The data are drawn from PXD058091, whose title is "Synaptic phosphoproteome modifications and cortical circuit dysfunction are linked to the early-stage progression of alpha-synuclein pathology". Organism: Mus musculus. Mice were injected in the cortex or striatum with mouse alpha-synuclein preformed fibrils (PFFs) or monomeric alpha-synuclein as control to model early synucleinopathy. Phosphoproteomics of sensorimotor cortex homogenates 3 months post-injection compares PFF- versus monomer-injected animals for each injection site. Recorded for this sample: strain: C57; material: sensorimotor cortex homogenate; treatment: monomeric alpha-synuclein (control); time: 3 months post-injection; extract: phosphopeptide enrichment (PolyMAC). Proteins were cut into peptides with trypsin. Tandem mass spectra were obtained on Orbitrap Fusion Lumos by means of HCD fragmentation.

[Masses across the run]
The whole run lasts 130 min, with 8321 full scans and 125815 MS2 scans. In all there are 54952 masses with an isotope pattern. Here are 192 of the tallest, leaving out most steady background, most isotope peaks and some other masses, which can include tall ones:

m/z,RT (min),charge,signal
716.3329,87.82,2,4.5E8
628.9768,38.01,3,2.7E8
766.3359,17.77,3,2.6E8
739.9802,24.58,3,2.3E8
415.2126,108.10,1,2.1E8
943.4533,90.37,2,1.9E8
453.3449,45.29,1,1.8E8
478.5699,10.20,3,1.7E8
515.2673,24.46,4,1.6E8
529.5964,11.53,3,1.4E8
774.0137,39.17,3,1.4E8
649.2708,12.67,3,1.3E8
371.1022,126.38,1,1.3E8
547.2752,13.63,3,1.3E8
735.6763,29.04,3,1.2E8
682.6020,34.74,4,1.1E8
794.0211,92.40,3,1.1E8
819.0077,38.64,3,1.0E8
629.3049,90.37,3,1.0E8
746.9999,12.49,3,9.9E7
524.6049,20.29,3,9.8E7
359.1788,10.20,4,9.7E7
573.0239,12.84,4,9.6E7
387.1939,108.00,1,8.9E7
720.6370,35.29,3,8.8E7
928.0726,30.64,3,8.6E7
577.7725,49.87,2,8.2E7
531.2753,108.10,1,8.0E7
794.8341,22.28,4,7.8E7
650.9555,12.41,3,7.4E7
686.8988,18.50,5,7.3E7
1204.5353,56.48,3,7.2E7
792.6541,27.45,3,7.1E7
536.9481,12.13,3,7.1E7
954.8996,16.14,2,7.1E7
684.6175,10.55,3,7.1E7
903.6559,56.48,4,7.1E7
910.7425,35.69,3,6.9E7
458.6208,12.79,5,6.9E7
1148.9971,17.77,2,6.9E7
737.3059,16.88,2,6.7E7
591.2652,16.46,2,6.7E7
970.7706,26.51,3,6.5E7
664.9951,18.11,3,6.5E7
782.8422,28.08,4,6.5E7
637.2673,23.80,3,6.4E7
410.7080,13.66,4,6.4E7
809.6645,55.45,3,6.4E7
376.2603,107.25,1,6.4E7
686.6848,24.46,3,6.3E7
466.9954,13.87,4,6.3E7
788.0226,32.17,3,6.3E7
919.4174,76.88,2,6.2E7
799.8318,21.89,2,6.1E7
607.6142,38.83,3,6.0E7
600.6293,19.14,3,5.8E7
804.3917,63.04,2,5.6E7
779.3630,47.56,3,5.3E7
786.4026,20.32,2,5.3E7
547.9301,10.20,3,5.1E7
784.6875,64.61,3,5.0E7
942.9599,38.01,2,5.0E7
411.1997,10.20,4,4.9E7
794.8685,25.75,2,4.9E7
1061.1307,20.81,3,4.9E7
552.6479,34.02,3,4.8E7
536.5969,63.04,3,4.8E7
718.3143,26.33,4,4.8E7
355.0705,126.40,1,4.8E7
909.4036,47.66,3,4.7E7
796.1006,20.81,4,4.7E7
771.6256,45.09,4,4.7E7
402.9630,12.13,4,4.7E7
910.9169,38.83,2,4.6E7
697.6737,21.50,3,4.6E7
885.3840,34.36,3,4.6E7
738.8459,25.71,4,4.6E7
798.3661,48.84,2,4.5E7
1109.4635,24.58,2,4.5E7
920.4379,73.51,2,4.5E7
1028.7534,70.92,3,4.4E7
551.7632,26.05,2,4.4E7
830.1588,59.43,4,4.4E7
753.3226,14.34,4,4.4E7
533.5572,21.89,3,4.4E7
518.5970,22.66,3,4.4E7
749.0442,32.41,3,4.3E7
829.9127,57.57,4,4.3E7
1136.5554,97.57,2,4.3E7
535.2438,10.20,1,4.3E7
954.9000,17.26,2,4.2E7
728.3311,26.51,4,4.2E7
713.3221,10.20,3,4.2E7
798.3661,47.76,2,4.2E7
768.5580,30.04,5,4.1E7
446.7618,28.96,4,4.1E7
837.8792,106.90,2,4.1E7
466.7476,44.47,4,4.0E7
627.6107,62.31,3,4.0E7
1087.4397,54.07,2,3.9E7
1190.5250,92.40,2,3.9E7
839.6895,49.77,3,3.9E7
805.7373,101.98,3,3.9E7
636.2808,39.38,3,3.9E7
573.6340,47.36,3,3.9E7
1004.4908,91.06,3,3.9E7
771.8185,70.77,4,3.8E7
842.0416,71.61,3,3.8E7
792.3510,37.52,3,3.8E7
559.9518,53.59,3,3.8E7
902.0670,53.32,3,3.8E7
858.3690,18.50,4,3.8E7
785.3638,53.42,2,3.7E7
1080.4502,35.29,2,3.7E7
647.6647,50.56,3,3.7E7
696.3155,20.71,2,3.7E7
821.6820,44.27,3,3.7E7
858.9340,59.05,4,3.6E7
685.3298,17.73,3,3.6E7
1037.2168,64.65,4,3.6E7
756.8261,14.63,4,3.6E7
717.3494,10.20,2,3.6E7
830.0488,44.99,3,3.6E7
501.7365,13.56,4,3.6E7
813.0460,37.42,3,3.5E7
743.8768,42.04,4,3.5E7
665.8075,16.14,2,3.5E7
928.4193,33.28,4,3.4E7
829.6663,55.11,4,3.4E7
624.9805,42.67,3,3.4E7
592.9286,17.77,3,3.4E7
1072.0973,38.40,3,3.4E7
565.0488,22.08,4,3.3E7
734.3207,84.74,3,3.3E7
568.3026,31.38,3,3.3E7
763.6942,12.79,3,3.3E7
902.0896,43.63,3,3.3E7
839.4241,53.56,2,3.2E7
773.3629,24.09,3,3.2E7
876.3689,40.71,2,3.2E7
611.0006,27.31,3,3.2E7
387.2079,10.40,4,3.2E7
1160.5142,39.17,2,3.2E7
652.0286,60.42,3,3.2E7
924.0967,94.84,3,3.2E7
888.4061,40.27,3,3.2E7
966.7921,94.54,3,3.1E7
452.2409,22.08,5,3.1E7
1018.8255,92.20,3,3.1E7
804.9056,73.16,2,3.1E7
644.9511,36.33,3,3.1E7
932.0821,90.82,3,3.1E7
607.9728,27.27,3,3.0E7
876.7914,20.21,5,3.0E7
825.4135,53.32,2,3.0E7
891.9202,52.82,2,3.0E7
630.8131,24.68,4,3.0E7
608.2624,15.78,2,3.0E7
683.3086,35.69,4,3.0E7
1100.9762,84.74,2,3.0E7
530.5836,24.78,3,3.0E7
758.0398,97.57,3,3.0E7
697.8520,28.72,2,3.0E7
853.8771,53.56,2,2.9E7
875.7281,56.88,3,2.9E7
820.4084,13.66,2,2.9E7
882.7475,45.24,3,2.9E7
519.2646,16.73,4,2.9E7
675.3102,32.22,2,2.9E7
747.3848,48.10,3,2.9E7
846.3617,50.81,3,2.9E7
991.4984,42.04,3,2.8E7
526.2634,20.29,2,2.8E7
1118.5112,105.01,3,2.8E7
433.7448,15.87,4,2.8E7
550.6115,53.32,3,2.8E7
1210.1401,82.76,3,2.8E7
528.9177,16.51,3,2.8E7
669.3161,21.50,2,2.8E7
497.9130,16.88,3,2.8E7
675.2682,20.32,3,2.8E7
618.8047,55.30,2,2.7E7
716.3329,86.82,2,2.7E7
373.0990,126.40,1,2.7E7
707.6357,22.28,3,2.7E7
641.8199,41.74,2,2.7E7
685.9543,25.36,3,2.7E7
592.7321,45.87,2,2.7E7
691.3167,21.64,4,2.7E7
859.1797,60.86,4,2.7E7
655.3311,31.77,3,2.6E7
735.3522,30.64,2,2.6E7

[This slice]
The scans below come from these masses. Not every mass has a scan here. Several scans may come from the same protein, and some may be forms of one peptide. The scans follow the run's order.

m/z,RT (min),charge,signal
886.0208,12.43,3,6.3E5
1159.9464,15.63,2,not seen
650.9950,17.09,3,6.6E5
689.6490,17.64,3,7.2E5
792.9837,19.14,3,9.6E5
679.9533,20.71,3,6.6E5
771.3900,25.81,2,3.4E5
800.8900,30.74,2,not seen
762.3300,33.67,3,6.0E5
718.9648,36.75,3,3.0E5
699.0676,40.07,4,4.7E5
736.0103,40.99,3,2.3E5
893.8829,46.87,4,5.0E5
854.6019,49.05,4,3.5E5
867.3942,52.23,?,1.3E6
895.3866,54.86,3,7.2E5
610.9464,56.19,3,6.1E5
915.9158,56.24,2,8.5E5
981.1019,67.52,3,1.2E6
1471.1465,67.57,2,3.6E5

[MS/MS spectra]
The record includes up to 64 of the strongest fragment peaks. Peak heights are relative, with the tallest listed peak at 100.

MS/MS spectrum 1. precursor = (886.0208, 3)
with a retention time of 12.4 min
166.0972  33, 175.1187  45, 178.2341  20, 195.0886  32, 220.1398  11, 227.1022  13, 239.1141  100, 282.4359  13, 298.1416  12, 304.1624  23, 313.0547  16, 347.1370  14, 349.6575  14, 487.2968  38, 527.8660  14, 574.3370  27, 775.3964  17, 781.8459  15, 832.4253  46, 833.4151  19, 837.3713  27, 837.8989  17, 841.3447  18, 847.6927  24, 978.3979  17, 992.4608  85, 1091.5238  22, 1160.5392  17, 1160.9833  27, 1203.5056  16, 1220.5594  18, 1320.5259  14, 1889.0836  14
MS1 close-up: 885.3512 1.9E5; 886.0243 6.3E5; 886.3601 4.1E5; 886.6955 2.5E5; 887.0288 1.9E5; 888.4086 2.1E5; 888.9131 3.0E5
Potential peptides:
* HTPNTSDNEGS[Phospho]DTEVC[Carbamidomethyl]GSNSPSKR | 0.60
* HTPNTS[Phospho]DNEGSDTEVC[Carbamidomethyl]GSNSPSKR | 0.10
* HTPNTSDNEGSDT[Phospho]EVC[Carbamidomethyl]GSNSPSKR | 0.10
* HTPNT[Phospho]SDNEGSDTEVC[Carbamidomethyl]GSNSPSKR | 0.05
Protein: PDZ domain-containing protein 8 (Pdzd8, B9EJ80)
Fragment ions for the leading candidate:
mz,ion
239.1141,b2
992.4608,y9
832.4253,y8
175.1187,y1
487.2968,y4
574.3370,y5
1091.5238,y10
1220.5594,y11
775.3964,y7
978.3979,b9-H2O
781.8459,y15-H3PO4²⁺

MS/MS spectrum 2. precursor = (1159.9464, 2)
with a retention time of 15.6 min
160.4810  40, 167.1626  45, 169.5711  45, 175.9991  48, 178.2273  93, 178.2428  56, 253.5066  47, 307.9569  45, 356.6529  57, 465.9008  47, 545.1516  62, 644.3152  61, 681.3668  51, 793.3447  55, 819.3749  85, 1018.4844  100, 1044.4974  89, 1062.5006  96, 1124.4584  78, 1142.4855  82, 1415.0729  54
Potential peptides: no confident match

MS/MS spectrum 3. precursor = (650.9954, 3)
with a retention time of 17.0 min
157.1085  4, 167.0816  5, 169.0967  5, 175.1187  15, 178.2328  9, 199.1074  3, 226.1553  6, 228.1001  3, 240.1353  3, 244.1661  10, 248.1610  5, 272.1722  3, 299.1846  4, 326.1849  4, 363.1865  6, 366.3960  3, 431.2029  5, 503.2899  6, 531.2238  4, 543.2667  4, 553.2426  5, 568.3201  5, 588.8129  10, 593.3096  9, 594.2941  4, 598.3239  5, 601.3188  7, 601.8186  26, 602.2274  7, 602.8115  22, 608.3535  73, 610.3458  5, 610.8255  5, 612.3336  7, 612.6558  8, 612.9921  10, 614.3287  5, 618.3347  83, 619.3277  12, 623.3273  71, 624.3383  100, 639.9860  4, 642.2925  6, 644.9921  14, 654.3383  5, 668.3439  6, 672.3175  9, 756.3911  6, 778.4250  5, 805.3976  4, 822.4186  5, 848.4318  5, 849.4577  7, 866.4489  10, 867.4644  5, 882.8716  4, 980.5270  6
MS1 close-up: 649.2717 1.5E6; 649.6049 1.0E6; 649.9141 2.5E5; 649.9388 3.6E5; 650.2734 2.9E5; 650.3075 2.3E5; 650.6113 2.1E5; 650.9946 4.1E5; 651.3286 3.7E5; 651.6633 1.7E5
Potential peptides:
* RAAPGTGGPTPGRS[Phospho]PPAPAR | 0.90
Protein: OTU domain-containing protein 7A (Otud7a, Q8R554)
Fragment ions:
mz,ion
618.3347,precursor-H3PO4³⁺
608.3535,y6
623.3273,b14-H3PO4²⁺
175.1187,y1
644.9921,precursor-H2O³⁺
866.4489,b10
588.8129,b13²⁺
593.3096,b7-H2O
672.3175,b14²⁺
668.3439,b8
848.4318,b10-H2O
169.0967,AP internal
157.1085,y1-H2O
543.2667,y10²⁺
326.1849,y3-NH3
299.1846,b3
594.2941,b7-NH3
240.1353,AAP internal
199.1074,PT internal

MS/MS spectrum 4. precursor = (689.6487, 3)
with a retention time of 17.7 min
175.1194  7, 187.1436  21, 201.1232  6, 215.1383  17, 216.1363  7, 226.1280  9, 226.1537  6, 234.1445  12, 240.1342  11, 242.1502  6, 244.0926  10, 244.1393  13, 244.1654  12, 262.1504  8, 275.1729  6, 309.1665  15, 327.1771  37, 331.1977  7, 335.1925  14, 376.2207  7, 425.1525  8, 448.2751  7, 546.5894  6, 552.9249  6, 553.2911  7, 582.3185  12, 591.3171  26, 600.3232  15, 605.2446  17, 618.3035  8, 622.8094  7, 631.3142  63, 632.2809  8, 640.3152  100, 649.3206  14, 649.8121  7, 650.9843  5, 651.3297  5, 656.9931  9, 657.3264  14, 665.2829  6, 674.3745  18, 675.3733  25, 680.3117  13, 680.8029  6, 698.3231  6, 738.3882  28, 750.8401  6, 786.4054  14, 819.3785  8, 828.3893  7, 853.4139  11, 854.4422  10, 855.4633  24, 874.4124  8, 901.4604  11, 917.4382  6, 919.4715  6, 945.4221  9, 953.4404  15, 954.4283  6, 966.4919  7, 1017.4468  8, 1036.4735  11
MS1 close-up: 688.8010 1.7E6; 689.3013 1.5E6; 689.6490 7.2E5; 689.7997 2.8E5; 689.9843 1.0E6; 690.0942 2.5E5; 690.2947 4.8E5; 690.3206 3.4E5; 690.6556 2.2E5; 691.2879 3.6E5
Potential peptides:
* TLVHS[Phospho]SSDGHIDPQHTAGK | 0.35
* TLVHSSS[Phospho]DGHIDPQHTAGK | 0.30
* TLVHSS[Phospho]SDGHIDPQHTAGK | 0.25
Protein: TGF-beta-activated kinase 1 and MAP3K7-binding protein 3 (Tab3, Q571K4)
Fragment ions for the leading candidate:
mz,ion
738.3882,y7
187.1436,a2
215.1383,b2
657.3264,precursor-H3PO4³⁺ 13C
853.4139,y8
656.9931,precursor-H3PO4³⁺
828.3893,y16-H3PO4²⁺
966.4919,y9
376.2207,y4
275.1729,y3
665.2829,b12²⁺

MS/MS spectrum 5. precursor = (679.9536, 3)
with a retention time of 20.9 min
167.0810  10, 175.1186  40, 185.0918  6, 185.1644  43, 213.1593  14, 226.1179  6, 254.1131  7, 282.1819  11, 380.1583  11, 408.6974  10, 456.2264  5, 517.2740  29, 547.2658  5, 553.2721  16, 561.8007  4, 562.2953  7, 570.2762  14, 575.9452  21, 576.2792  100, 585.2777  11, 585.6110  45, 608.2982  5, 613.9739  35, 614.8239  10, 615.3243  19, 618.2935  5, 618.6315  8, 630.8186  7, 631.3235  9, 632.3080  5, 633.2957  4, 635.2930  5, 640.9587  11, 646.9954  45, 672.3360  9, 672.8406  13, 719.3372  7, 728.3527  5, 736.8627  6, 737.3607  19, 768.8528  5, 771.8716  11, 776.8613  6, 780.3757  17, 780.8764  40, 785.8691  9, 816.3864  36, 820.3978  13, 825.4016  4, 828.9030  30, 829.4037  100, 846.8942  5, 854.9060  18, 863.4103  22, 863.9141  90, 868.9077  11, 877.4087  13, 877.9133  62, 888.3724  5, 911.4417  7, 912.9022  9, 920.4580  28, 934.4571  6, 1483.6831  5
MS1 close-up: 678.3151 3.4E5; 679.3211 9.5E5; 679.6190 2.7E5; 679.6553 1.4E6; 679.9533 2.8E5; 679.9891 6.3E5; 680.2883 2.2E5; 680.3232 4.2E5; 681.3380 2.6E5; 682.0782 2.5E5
Potential peptides:
* S[Phospho]SRVTS[Phospho]GRPSSGTAGEWR | 0.15
* S[Phospho]S[Phospho]RVTSGRPSSGTAGEWR | 0.15
* S[Phospho]SRVTSGRPS[Phospho]SGTAGEWR | 0.10
* SS[Phospho]RVTS[Phospho]GRPSSGTAGEWR | 0.10
Protein: Uncharacterized protein (Gm10627, Q8CAT9), if the peptide is right
Fragment ions for the leading candidate:
mz,ion
175.1186,y1
863.4103,y8
631.3235,y12²⁺ 13C
719.3372,y6
630.8186,y12²⁺
547.2658,y4
618.2935,y5

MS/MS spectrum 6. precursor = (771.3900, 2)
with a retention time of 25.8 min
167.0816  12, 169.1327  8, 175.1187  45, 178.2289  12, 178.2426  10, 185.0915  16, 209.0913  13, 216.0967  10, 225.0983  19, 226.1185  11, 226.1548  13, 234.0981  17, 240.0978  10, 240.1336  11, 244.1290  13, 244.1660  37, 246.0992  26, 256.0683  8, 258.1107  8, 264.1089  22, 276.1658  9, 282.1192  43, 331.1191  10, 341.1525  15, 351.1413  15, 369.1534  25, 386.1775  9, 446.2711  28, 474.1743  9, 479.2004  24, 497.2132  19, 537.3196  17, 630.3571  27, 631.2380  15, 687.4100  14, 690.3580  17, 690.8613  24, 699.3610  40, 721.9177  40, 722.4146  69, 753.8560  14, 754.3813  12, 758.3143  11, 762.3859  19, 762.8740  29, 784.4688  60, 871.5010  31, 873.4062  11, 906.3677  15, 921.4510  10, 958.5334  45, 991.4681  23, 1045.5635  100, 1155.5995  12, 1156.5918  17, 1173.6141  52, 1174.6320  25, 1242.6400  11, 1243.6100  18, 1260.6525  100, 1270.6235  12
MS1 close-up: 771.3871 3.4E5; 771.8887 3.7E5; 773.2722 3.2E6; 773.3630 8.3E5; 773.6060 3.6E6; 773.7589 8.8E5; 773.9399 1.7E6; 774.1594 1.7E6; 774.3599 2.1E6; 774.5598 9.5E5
Potential peptides:
* GSHSQSSSPGALTLGR | 0.99
Protein: Synapsin-1 (Syn1, O88935)
Fragment ions:
mz,ion
1045.5635,y11
1260.6525,y13
784.4688,y8
1173.6141,y12
175.1187,y1
958.5334,y10
282.1192,b3
699.3610,y14²⁺
871.5010,y9
762.8740,precursor-NH3²⁺
446.2711,y4
369.1534,b4
479.2004,b5-H2O
690.8613,y14-H2O²⁺ 13C
264.1089,b3-H2O
497.2132,b5
762.3859,precursor-H2O²⁺
225.0983,SH internal
1156.5918,y12-NH3
690.3580,y14-H2O²⁺
185.0915,SP internal
351.1413,b4-H2O
687.4100,y7
1155.5995,y12-H2O
167.0816,SP-H2O internal
1242.6400,y13-H2O
758.3143,b8
226.1185,PGA internal
216.0967,SQ internal

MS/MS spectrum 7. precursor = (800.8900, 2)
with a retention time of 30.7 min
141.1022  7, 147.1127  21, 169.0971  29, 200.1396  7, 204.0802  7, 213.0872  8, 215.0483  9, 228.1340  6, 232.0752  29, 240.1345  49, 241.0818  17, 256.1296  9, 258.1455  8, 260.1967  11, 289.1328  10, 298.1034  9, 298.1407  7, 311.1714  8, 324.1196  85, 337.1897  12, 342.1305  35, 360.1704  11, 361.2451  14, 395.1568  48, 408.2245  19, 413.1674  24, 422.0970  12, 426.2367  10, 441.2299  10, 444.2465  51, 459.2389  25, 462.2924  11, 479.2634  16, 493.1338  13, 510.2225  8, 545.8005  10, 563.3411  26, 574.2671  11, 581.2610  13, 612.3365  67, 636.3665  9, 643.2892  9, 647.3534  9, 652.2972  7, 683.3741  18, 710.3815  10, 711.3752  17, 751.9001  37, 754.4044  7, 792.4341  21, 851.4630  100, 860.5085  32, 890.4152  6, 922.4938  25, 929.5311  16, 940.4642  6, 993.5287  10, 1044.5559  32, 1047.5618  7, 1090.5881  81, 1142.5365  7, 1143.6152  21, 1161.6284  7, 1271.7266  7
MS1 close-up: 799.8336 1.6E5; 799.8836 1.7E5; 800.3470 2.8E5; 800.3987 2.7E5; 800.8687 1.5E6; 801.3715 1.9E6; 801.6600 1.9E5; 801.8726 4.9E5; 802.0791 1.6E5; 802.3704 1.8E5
Potential peptides:
* AC[Carbamidomethyl]KVDS[Phospho]PTVTTTLK | 0.99
Protein: Kinesin light chain 1 (Klc1, O88447)
Fragment ions:
mz,ion
751.9001,precursor-H3PO4²⁺
1044.5559,y10-H3PO4
860.5085,y8
232.0752,b2
563.3411,y5
459.2389,b4
147.1127,y1
929.5311,y9-H3PO4
361.2451,y3
260.1967,y2
574.2671,b5
462.2924,y4
360.1704,b3
441.2299,b4-H2O
643.2892,b6-H3PO4
636.3665,y12-H3PO4²⁺
204.0802,a2
1271.7266,y12-H3PO4
1142.5365,y10
940.4642,b9-H3PO4

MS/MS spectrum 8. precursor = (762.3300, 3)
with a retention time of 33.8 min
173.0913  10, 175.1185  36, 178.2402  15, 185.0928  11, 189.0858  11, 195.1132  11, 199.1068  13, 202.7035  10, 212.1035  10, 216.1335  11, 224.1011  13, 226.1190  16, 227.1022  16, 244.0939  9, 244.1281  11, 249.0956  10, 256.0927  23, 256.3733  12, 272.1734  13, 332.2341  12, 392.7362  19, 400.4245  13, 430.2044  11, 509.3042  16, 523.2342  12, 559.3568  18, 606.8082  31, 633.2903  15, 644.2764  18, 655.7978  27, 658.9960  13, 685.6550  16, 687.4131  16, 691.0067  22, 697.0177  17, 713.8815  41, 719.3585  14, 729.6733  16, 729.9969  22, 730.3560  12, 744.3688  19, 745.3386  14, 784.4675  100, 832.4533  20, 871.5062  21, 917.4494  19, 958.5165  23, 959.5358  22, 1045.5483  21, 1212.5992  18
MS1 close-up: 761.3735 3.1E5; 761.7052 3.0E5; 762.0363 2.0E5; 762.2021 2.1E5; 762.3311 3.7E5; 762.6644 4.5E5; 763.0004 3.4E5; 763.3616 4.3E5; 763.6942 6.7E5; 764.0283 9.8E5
Potential peptides:
* DAS[Phospho]PGRGS[Phospho]HSQSSSPGALTLGR | 0.40
* DAS[Phospho]PGRGSHS[Phospho]QSSSPGALTLGR | 0.30
* DAS[Phospho]PGRGSHSQS[Phospho]SSPGALTLGR | 0.05
* DASPGRGS[Phospho]HS[Phospho]QSSSPGALTLGR | 0.05
Protein: Synapsin-1 (Syn1, O88935)
Fragment ions for the leading candidate:
mz,ion
784.4675,y8
175.1185,y1
256.0927,b3-H3PO4
958.5165,y10
1045.5483,y11
871.5062,y9
392.7362,y8²⁺
559.3568,y5
687.4131,y7
226.1190,PGA internal
729.6733,precursor-H3PO4³⁺

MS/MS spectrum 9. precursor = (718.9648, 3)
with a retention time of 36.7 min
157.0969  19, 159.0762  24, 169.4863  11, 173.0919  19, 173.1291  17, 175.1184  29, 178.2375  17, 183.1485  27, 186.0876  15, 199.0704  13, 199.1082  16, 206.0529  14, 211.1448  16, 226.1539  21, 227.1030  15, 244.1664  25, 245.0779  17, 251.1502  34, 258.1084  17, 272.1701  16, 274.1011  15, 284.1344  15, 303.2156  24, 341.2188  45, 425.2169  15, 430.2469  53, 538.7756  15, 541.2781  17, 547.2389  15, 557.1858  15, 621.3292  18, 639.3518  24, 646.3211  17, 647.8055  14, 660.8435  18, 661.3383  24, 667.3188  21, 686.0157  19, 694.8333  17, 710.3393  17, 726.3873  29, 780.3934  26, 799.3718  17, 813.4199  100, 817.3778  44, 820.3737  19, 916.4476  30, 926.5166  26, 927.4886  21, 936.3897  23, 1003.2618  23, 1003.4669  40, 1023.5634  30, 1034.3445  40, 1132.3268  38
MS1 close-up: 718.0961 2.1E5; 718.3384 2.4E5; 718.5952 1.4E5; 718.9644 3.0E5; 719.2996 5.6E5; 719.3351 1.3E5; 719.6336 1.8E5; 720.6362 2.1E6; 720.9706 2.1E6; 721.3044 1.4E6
Potential peptides:
* HLS[Phospho]STS[Phospho]DDEPLSSVNHAAK | 0.20
* HLS[Phospho]S[Phospho]TSDDEPLSSVNHAAK | 0.20
* HLS[Phospho]ST[Phospho]SDDEPLSSVNHAAK | 0.15
* HLSST[Phospho]S[Phospho]DDEPLSSVNHAAK | 0.15
Protein: Cap-specific mRNA (nucleoside-2'-O-)-methyltransferase 1 (Cmtr1, Q9DBC3), if the peptide is right
Fragment ions for the leading candidate:
mz,ion
813.4199,y8
1034.3445,b9-H3PO4
1132.3268,b9
251.1502,b2
1023.5634,y10
726.3873,y7
926.5166,y9
639.3518,y6
1003.2618,b8
820.3737,y16-H3PO4²⁺

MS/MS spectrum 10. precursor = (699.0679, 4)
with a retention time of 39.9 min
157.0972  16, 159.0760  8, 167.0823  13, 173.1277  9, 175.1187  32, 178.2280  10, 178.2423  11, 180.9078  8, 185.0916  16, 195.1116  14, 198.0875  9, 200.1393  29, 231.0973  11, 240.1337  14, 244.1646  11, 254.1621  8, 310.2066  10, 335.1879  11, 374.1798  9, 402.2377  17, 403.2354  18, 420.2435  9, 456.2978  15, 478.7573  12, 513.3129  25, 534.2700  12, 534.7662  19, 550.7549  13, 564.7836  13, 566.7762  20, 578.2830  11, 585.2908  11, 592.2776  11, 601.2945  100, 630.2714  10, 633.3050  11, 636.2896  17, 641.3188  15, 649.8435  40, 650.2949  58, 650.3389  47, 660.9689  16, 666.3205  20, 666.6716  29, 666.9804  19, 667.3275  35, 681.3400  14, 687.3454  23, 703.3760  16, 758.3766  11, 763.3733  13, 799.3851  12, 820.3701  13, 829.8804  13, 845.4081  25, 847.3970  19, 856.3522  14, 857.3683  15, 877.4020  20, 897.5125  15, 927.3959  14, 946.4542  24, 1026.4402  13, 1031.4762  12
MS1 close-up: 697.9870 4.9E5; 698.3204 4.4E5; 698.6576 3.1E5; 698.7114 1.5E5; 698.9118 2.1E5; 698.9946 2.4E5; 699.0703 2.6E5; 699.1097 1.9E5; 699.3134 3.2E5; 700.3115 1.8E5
Potential peptides: no reliable match

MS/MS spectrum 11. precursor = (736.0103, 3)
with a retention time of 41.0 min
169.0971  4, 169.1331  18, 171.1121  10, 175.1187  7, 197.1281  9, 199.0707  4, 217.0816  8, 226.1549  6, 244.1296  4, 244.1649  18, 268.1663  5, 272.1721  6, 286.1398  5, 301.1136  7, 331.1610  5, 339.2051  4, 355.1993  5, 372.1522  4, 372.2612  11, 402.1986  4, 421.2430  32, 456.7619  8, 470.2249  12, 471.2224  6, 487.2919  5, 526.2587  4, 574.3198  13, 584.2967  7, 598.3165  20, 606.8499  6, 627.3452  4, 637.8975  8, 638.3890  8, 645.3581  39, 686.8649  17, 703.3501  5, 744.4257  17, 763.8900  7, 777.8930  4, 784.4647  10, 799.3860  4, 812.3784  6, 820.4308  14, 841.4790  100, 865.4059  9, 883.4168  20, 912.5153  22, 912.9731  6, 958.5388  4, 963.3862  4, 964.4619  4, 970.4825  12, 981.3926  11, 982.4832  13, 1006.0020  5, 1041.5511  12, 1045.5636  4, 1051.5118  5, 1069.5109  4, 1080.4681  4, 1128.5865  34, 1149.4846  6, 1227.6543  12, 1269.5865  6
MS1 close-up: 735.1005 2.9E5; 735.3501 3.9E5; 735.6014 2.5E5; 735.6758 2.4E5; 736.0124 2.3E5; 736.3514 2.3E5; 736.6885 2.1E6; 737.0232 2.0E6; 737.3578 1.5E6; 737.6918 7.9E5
Potential peptides:
* DAS[Phospho]PGRGSHSQSSSPGALTLGR selected as M+1 | 0.15
* DASPGRGS[Phospho]HSQSSSPGALTLGR selected as M+1 | 0.10
* DASPGRGSHS[Phospho]QSSSPGALTLGR selected as M+1 | 0.05
Protein: Synapsin-1 (Syn1, O88935), if the peptide is right
Fragment ions for the leading candidate:
mz,ion
784.4647,y8
175.1187,y1
1149.4846,b12-H3PO4
1045.5636,y11
958.5388,y10

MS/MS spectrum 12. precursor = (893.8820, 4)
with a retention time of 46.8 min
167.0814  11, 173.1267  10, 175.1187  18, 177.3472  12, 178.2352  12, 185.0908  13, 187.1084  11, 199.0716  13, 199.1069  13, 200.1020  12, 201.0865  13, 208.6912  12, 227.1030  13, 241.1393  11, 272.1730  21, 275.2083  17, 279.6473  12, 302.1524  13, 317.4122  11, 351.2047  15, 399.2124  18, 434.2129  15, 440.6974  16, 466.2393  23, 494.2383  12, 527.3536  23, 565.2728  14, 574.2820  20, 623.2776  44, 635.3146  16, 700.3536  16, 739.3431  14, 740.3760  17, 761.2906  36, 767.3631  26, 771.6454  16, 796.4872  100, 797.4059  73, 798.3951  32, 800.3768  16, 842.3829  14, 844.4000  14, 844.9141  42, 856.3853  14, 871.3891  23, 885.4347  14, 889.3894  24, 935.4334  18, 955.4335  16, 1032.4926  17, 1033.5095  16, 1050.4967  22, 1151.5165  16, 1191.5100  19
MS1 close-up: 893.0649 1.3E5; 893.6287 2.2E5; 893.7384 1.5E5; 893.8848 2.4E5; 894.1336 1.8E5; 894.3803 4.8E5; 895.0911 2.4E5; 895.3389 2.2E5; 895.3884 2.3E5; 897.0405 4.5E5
Potential peptides:
* RMDNEDKQETQS[Phospho]PTMSPLASPPSS[Phospho]PPHYQR selected as M+1 | 0.25
* RMDNEDKQETQSPTMSPLAS[Phospho]PPSS[Phospho]PPHYQR selected as M+1 | 0.25
* RMDNEDKQETQSPTMS[Phospho]PLASPPSS[Phospho]PPHYQR selected as M+1 | 0.15
* RMDNEDKQET[Phospho]QSPTMSPLASPPSS[Phospho]PPHYQR selected as M+1 | 0.05
Protein: RalBP1-associated Eps domain-containing protein 2 (Reps2, Q80XA6), if the peptide is right
Fragment ions for the leading candidate:
mz,ion
797.4059,y6
623.2776,y10²⁺
761.2906,b6
889.3894,b7
871.3891,b7-H2O
466.2393,y3
1050.4967,y9-H3PO4
574.2820,y10-H3PO4²⁺
399.2124,y6²⁺
175.1187,y1
700.3536,y5
842.3829,y15-NH3²⁺
302.1524,y4²⁺

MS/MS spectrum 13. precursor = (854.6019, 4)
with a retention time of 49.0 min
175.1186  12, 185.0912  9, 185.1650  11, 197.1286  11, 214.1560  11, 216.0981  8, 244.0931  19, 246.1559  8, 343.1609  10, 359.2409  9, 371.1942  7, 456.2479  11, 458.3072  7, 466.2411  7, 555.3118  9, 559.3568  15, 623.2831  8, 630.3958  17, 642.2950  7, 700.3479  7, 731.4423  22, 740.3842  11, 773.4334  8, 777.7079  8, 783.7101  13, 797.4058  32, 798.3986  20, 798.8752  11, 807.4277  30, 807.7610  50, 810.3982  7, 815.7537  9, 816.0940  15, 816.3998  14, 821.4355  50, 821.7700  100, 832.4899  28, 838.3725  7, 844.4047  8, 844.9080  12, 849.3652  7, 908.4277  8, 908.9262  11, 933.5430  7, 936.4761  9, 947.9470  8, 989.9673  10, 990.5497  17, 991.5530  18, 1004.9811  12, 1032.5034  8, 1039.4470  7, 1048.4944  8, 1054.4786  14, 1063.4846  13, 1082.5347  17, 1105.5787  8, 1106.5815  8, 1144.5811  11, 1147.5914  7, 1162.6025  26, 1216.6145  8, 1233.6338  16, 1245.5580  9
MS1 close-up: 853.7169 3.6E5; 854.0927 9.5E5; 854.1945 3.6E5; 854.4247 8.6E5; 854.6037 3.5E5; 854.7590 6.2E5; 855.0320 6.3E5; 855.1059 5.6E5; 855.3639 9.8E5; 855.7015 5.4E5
Potential peptides:
* MDNEDKQETQSPTMSPLAS[Phospho]PPSS[Phospho]PPHYQR | 0.20
* MDNEDKQETQS[Phospho]PTMSPLASPPSS[Phospho]PPHYQR | 0.10
* MDNEDKQETQSPTMS[Phospho]PLASPPSS[Phospho]PPHYQR | 0.10
Protein: RalBP1-associated Eps domain-containing protein 2 (Reps2, Q80XA6), if the peptide is right
Fragment ions for the leading candidate:
mz,ion
797.4058,y6
175.1186,y1
1245.5580,y10
623.2831,y10²⁺
466.2411,y3
700.3479,y5

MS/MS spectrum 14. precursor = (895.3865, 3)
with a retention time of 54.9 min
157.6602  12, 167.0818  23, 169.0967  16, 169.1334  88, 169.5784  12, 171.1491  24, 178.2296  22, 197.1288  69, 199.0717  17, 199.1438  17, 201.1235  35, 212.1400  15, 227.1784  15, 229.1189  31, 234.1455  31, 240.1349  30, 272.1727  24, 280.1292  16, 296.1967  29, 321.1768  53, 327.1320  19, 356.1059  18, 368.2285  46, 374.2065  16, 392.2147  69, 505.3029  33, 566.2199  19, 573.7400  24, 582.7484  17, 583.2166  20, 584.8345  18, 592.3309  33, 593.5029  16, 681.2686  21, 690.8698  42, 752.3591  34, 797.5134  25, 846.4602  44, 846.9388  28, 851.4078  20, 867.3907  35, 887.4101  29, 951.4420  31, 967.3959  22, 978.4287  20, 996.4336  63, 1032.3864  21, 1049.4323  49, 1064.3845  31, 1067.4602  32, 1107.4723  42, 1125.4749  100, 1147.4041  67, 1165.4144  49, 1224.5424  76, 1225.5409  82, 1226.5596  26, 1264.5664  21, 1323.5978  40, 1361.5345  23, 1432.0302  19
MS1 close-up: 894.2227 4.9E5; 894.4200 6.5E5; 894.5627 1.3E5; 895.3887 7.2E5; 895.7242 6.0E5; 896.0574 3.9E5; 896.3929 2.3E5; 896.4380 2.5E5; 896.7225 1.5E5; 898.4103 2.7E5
Potential peptides:
* KGS[Phospho]IS[Phospho]STQDTPVVVEEDC[Carbamidomethyl]SLASSK | 0.30
* KGS[Phospho]ISS[Phospho]TQDTPVVVEEDC[Carbamidomethyl]SLASSK | 0.25
* KGS[Phospho]ISST[Phospho]QDTPVVVEEDC[Carbamidomethyl]SLASSK | 0.15
* KGSIS[Phospho]S[Phospho]TQDTPVVVEEDC[Carbamidomethyl]SLASSK | 0.10
Protein: Membrane-associated phosphatidylinositol transfer protein 3 (Pitpnm3, Q3UHE1)
Fragment ions for the leading candidate:
mz,ion
1125.4749,y10
169.1334,PV-CO internal
1225.5409,y11 13C
1224.5424,y11
392.2147,y4
197.1288,PV internal
1147.4041,b10-H2O
996.4336,y9
321.1768,y3
1165.4144,b10
368.2285,b4-H3PO4
1107.4723,y10-H2O
1323.5978,y12
201.1235,SL internal
867.3907,y8
752.3591,y7
505.3029,y5
592.3309,y6
1067.4602,b10-H3PO4
229.1189,VE internal
234.1455,y2
1064.3845,b9
296.1967,PVV internal
171.1491,VV-CO internal
1361.5345,b12
681.2686,b12²⁺
978.4287,y9-H2O
583.2166,b10²⁺
582.7484,b11-H3PO4²⁺
199.1438,VV internal
374.2065,y4-H2O
169.0967,b2-NH3

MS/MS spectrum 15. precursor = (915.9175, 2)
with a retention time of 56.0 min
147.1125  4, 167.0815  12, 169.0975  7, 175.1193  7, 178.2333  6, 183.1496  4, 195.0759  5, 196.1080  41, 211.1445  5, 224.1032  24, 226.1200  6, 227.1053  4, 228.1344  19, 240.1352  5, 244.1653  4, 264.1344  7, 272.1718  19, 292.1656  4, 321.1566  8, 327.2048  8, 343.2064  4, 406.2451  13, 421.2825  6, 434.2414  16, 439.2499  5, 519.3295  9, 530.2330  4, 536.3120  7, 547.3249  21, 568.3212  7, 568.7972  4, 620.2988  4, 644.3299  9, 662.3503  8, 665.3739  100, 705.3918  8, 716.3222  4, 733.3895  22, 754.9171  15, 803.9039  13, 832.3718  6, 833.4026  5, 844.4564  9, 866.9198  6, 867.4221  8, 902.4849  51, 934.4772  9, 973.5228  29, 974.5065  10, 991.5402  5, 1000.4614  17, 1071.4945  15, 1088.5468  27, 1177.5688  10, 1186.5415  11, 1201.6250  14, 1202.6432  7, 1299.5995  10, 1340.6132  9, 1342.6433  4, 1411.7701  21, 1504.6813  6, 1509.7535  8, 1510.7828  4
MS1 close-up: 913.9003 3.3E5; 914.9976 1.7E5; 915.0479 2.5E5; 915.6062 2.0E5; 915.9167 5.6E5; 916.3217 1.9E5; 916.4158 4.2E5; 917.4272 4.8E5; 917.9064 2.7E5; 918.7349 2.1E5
Potential peptides:
* GS[Phospho]PPLLDAPAS[Phospho]PPQAPR | 0.99
Protein: Membrane-associated phosphatidylinositol transfer protein 3 (Pitpnm3, Q3UHE1)
Fragment ions:
mz,ion
665.3739,y6
902.4849,y9-H3PO4
973.5228,y10-H3PO4
1088.5468,y11-H3PO4
224.1032,b3-H3PO4
733.3895,b8-H3PO4
1411.7701,y14-H3PO4
547.3249,b6-H3PO4
272.1718,y2
1000.4614,y9
434.2414,b5-H3PO4
754.9171,y15-H3PO4²⁺
1071.4945,y10
1201.6250,y12-H3PO4
803.9039,y15²⁺
1299.5995,y12
662.3503,b7-H3PO4
321.1566,b4-H3PO4
867.4221,precursor-H3PO4²⁺ 13C
1509.7535,y14
169.0975,AP internal
175.1193,y1
568.3212,y5
536.3120,PPLLD internal
832.3718,y7
226.1200,PQ internal
421.2825,PPLL internal
866.9198,precursor-H3PO4²⁺
211.1445,PL internal
240.1352,APA internal
183.1496,PL-CO internal
343.2064,y3

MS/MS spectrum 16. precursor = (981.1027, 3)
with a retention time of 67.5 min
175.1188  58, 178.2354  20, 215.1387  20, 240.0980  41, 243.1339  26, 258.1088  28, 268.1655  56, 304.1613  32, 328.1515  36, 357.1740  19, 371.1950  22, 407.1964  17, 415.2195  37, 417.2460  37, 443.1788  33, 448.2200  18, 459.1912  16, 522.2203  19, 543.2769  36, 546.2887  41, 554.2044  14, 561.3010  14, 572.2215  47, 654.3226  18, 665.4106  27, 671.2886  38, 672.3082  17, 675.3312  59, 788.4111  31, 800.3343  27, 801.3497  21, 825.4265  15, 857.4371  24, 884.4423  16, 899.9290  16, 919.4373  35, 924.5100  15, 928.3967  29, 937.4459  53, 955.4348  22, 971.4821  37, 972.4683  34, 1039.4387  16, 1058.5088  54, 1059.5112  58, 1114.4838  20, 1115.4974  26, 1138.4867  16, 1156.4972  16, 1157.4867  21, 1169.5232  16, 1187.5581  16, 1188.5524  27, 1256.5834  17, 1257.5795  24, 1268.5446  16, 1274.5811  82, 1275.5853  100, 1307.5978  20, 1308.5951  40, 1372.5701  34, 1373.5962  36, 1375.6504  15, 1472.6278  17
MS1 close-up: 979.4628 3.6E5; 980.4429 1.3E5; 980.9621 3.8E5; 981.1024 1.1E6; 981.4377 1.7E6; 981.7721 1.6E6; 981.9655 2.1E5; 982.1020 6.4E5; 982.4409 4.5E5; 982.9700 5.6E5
Potential peptides:
* ATLEQPETDEVEQVSESNS[Phospho]IEELER | 0.99
Protein: STE20-like serine/threonine-protein kinase (Slk, O54988)
Fragment ions:
mz,ion
1275.5853,y11-H3PO4 13C
1274.5811,y11-H3PO4
675.3312,y5
175.1188,y1
1059.5112,y9-H3PO4 13C
268.1655,b3-H2O
1058.5088,y9-H3PO4
572.2215,PETDE internal
546.2887,y4
671.2886,PETDEV internal
415.2195,b4
417.2460,y3
971.4821,y8-H3PO4
543.2769,b5
328.1515,PET internal
1372.5701,y11
443.1788,PETD internal
304.1613,y2
788.4111,y6
857.4371,y7-H3PO4
371.1950,LEQ internal
1114.4838,b10
357.1740,VEQ internal
1187.5581,y10-H3PO4
1138.4867,y9-H2O
1156.4972,y9

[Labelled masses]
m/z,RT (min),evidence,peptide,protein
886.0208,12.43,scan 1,HTPNTSDNEGS[Phospho]DTEVC[Carbamidomethyl]GSNSPSKR (site uncertain),Pdzd8
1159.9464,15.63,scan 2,not assigned,-
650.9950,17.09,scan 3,RAAPGTGGPTPGRS[Phospho]PPAPAR,Otud7a
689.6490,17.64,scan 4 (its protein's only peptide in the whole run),TLVHS[Phospho]SSDGHIDPQHTAGK (site uncertain),Tab3 (rests on one peptide)
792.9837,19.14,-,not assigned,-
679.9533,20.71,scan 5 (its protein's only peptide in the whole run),S[Phospho]SRVTS[Phospho]GRPSSGTAGEWR (only a guess),"Uncharacterized protein (Q8CAT9), if the peptide is right (rests on one peptide)"
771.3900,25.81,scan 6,GSHSQSSSPGALTLGR,Syn1
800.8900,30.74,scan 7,AC[Carbamidomethyl]KVDS[Phospho]PTVTTTLK,Klc1
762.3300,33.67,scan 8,DAS[Phospho]PGRGS[Phospho]HSQSSSPGALTLGR (site uncertain),Syn1
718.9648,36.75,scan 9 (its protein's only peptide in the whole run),HLS[Phospho]STS[Phospho]DDEPLSSVNHAAK (only a guess),"Cmtr1, if the peptide is right (rests on one peptide)"
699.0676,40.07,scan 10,not assigned,-
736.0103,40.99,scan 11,DAS[Phospho]PGRGSHSQSSSPGALTLGR selected as M+1 (only a guess),"Syn1, if the peptide is right"
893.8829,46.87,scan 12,RMDNEDKQETQS[Phospho]PTMSPLASPPSS[Phospho]PPHYQR selected as M+1 (only a guess),"Reps2, if the peptide is right"
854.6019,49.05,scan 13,MDNEDKQETQSPTMSPLAS[Phospho]PPSS[Phospho]PPHYQR (only a guess),"Reps2, if the peptide is right"
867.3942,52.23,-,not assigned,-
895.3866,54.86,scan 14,KGS[Phospho]IS[Phospho]STQDTPVVVEEDC[Carbamidomethyl]SLASSK (site uncertain),Pitpnm3
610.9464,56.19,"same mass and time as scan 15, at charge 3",GS[Phospho]PPLLDAPAS[Phospho]PPQAPR,Pitpnm3
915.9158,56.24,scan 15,GS[Phospho]PPLLDAPAS[Phospho]PPQAPR,Pitpnm3
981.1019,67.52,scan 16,ATLEQPETDEVEQVSESNS[Phospho]IEELER,Slk
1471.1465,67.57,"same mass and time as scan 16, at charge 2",ATLEQPETDEVEQVSESNS[Phospho]IEELER,Slk

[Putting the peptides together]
- Scans 6 and 8: 2 peptides of Synapsin-1 (Syn1, O88935). These scans cover residues 425-446 of its 706 residues. Scan 11 may belong here too.
- Scans 14 and 15: 2 peptides of Membrane-associated phosphatidylinositol transfer protein 3 (Pitpnm3, Q3UHE1). These scans cover residues 293-316 and 494-510 of its 974 residues.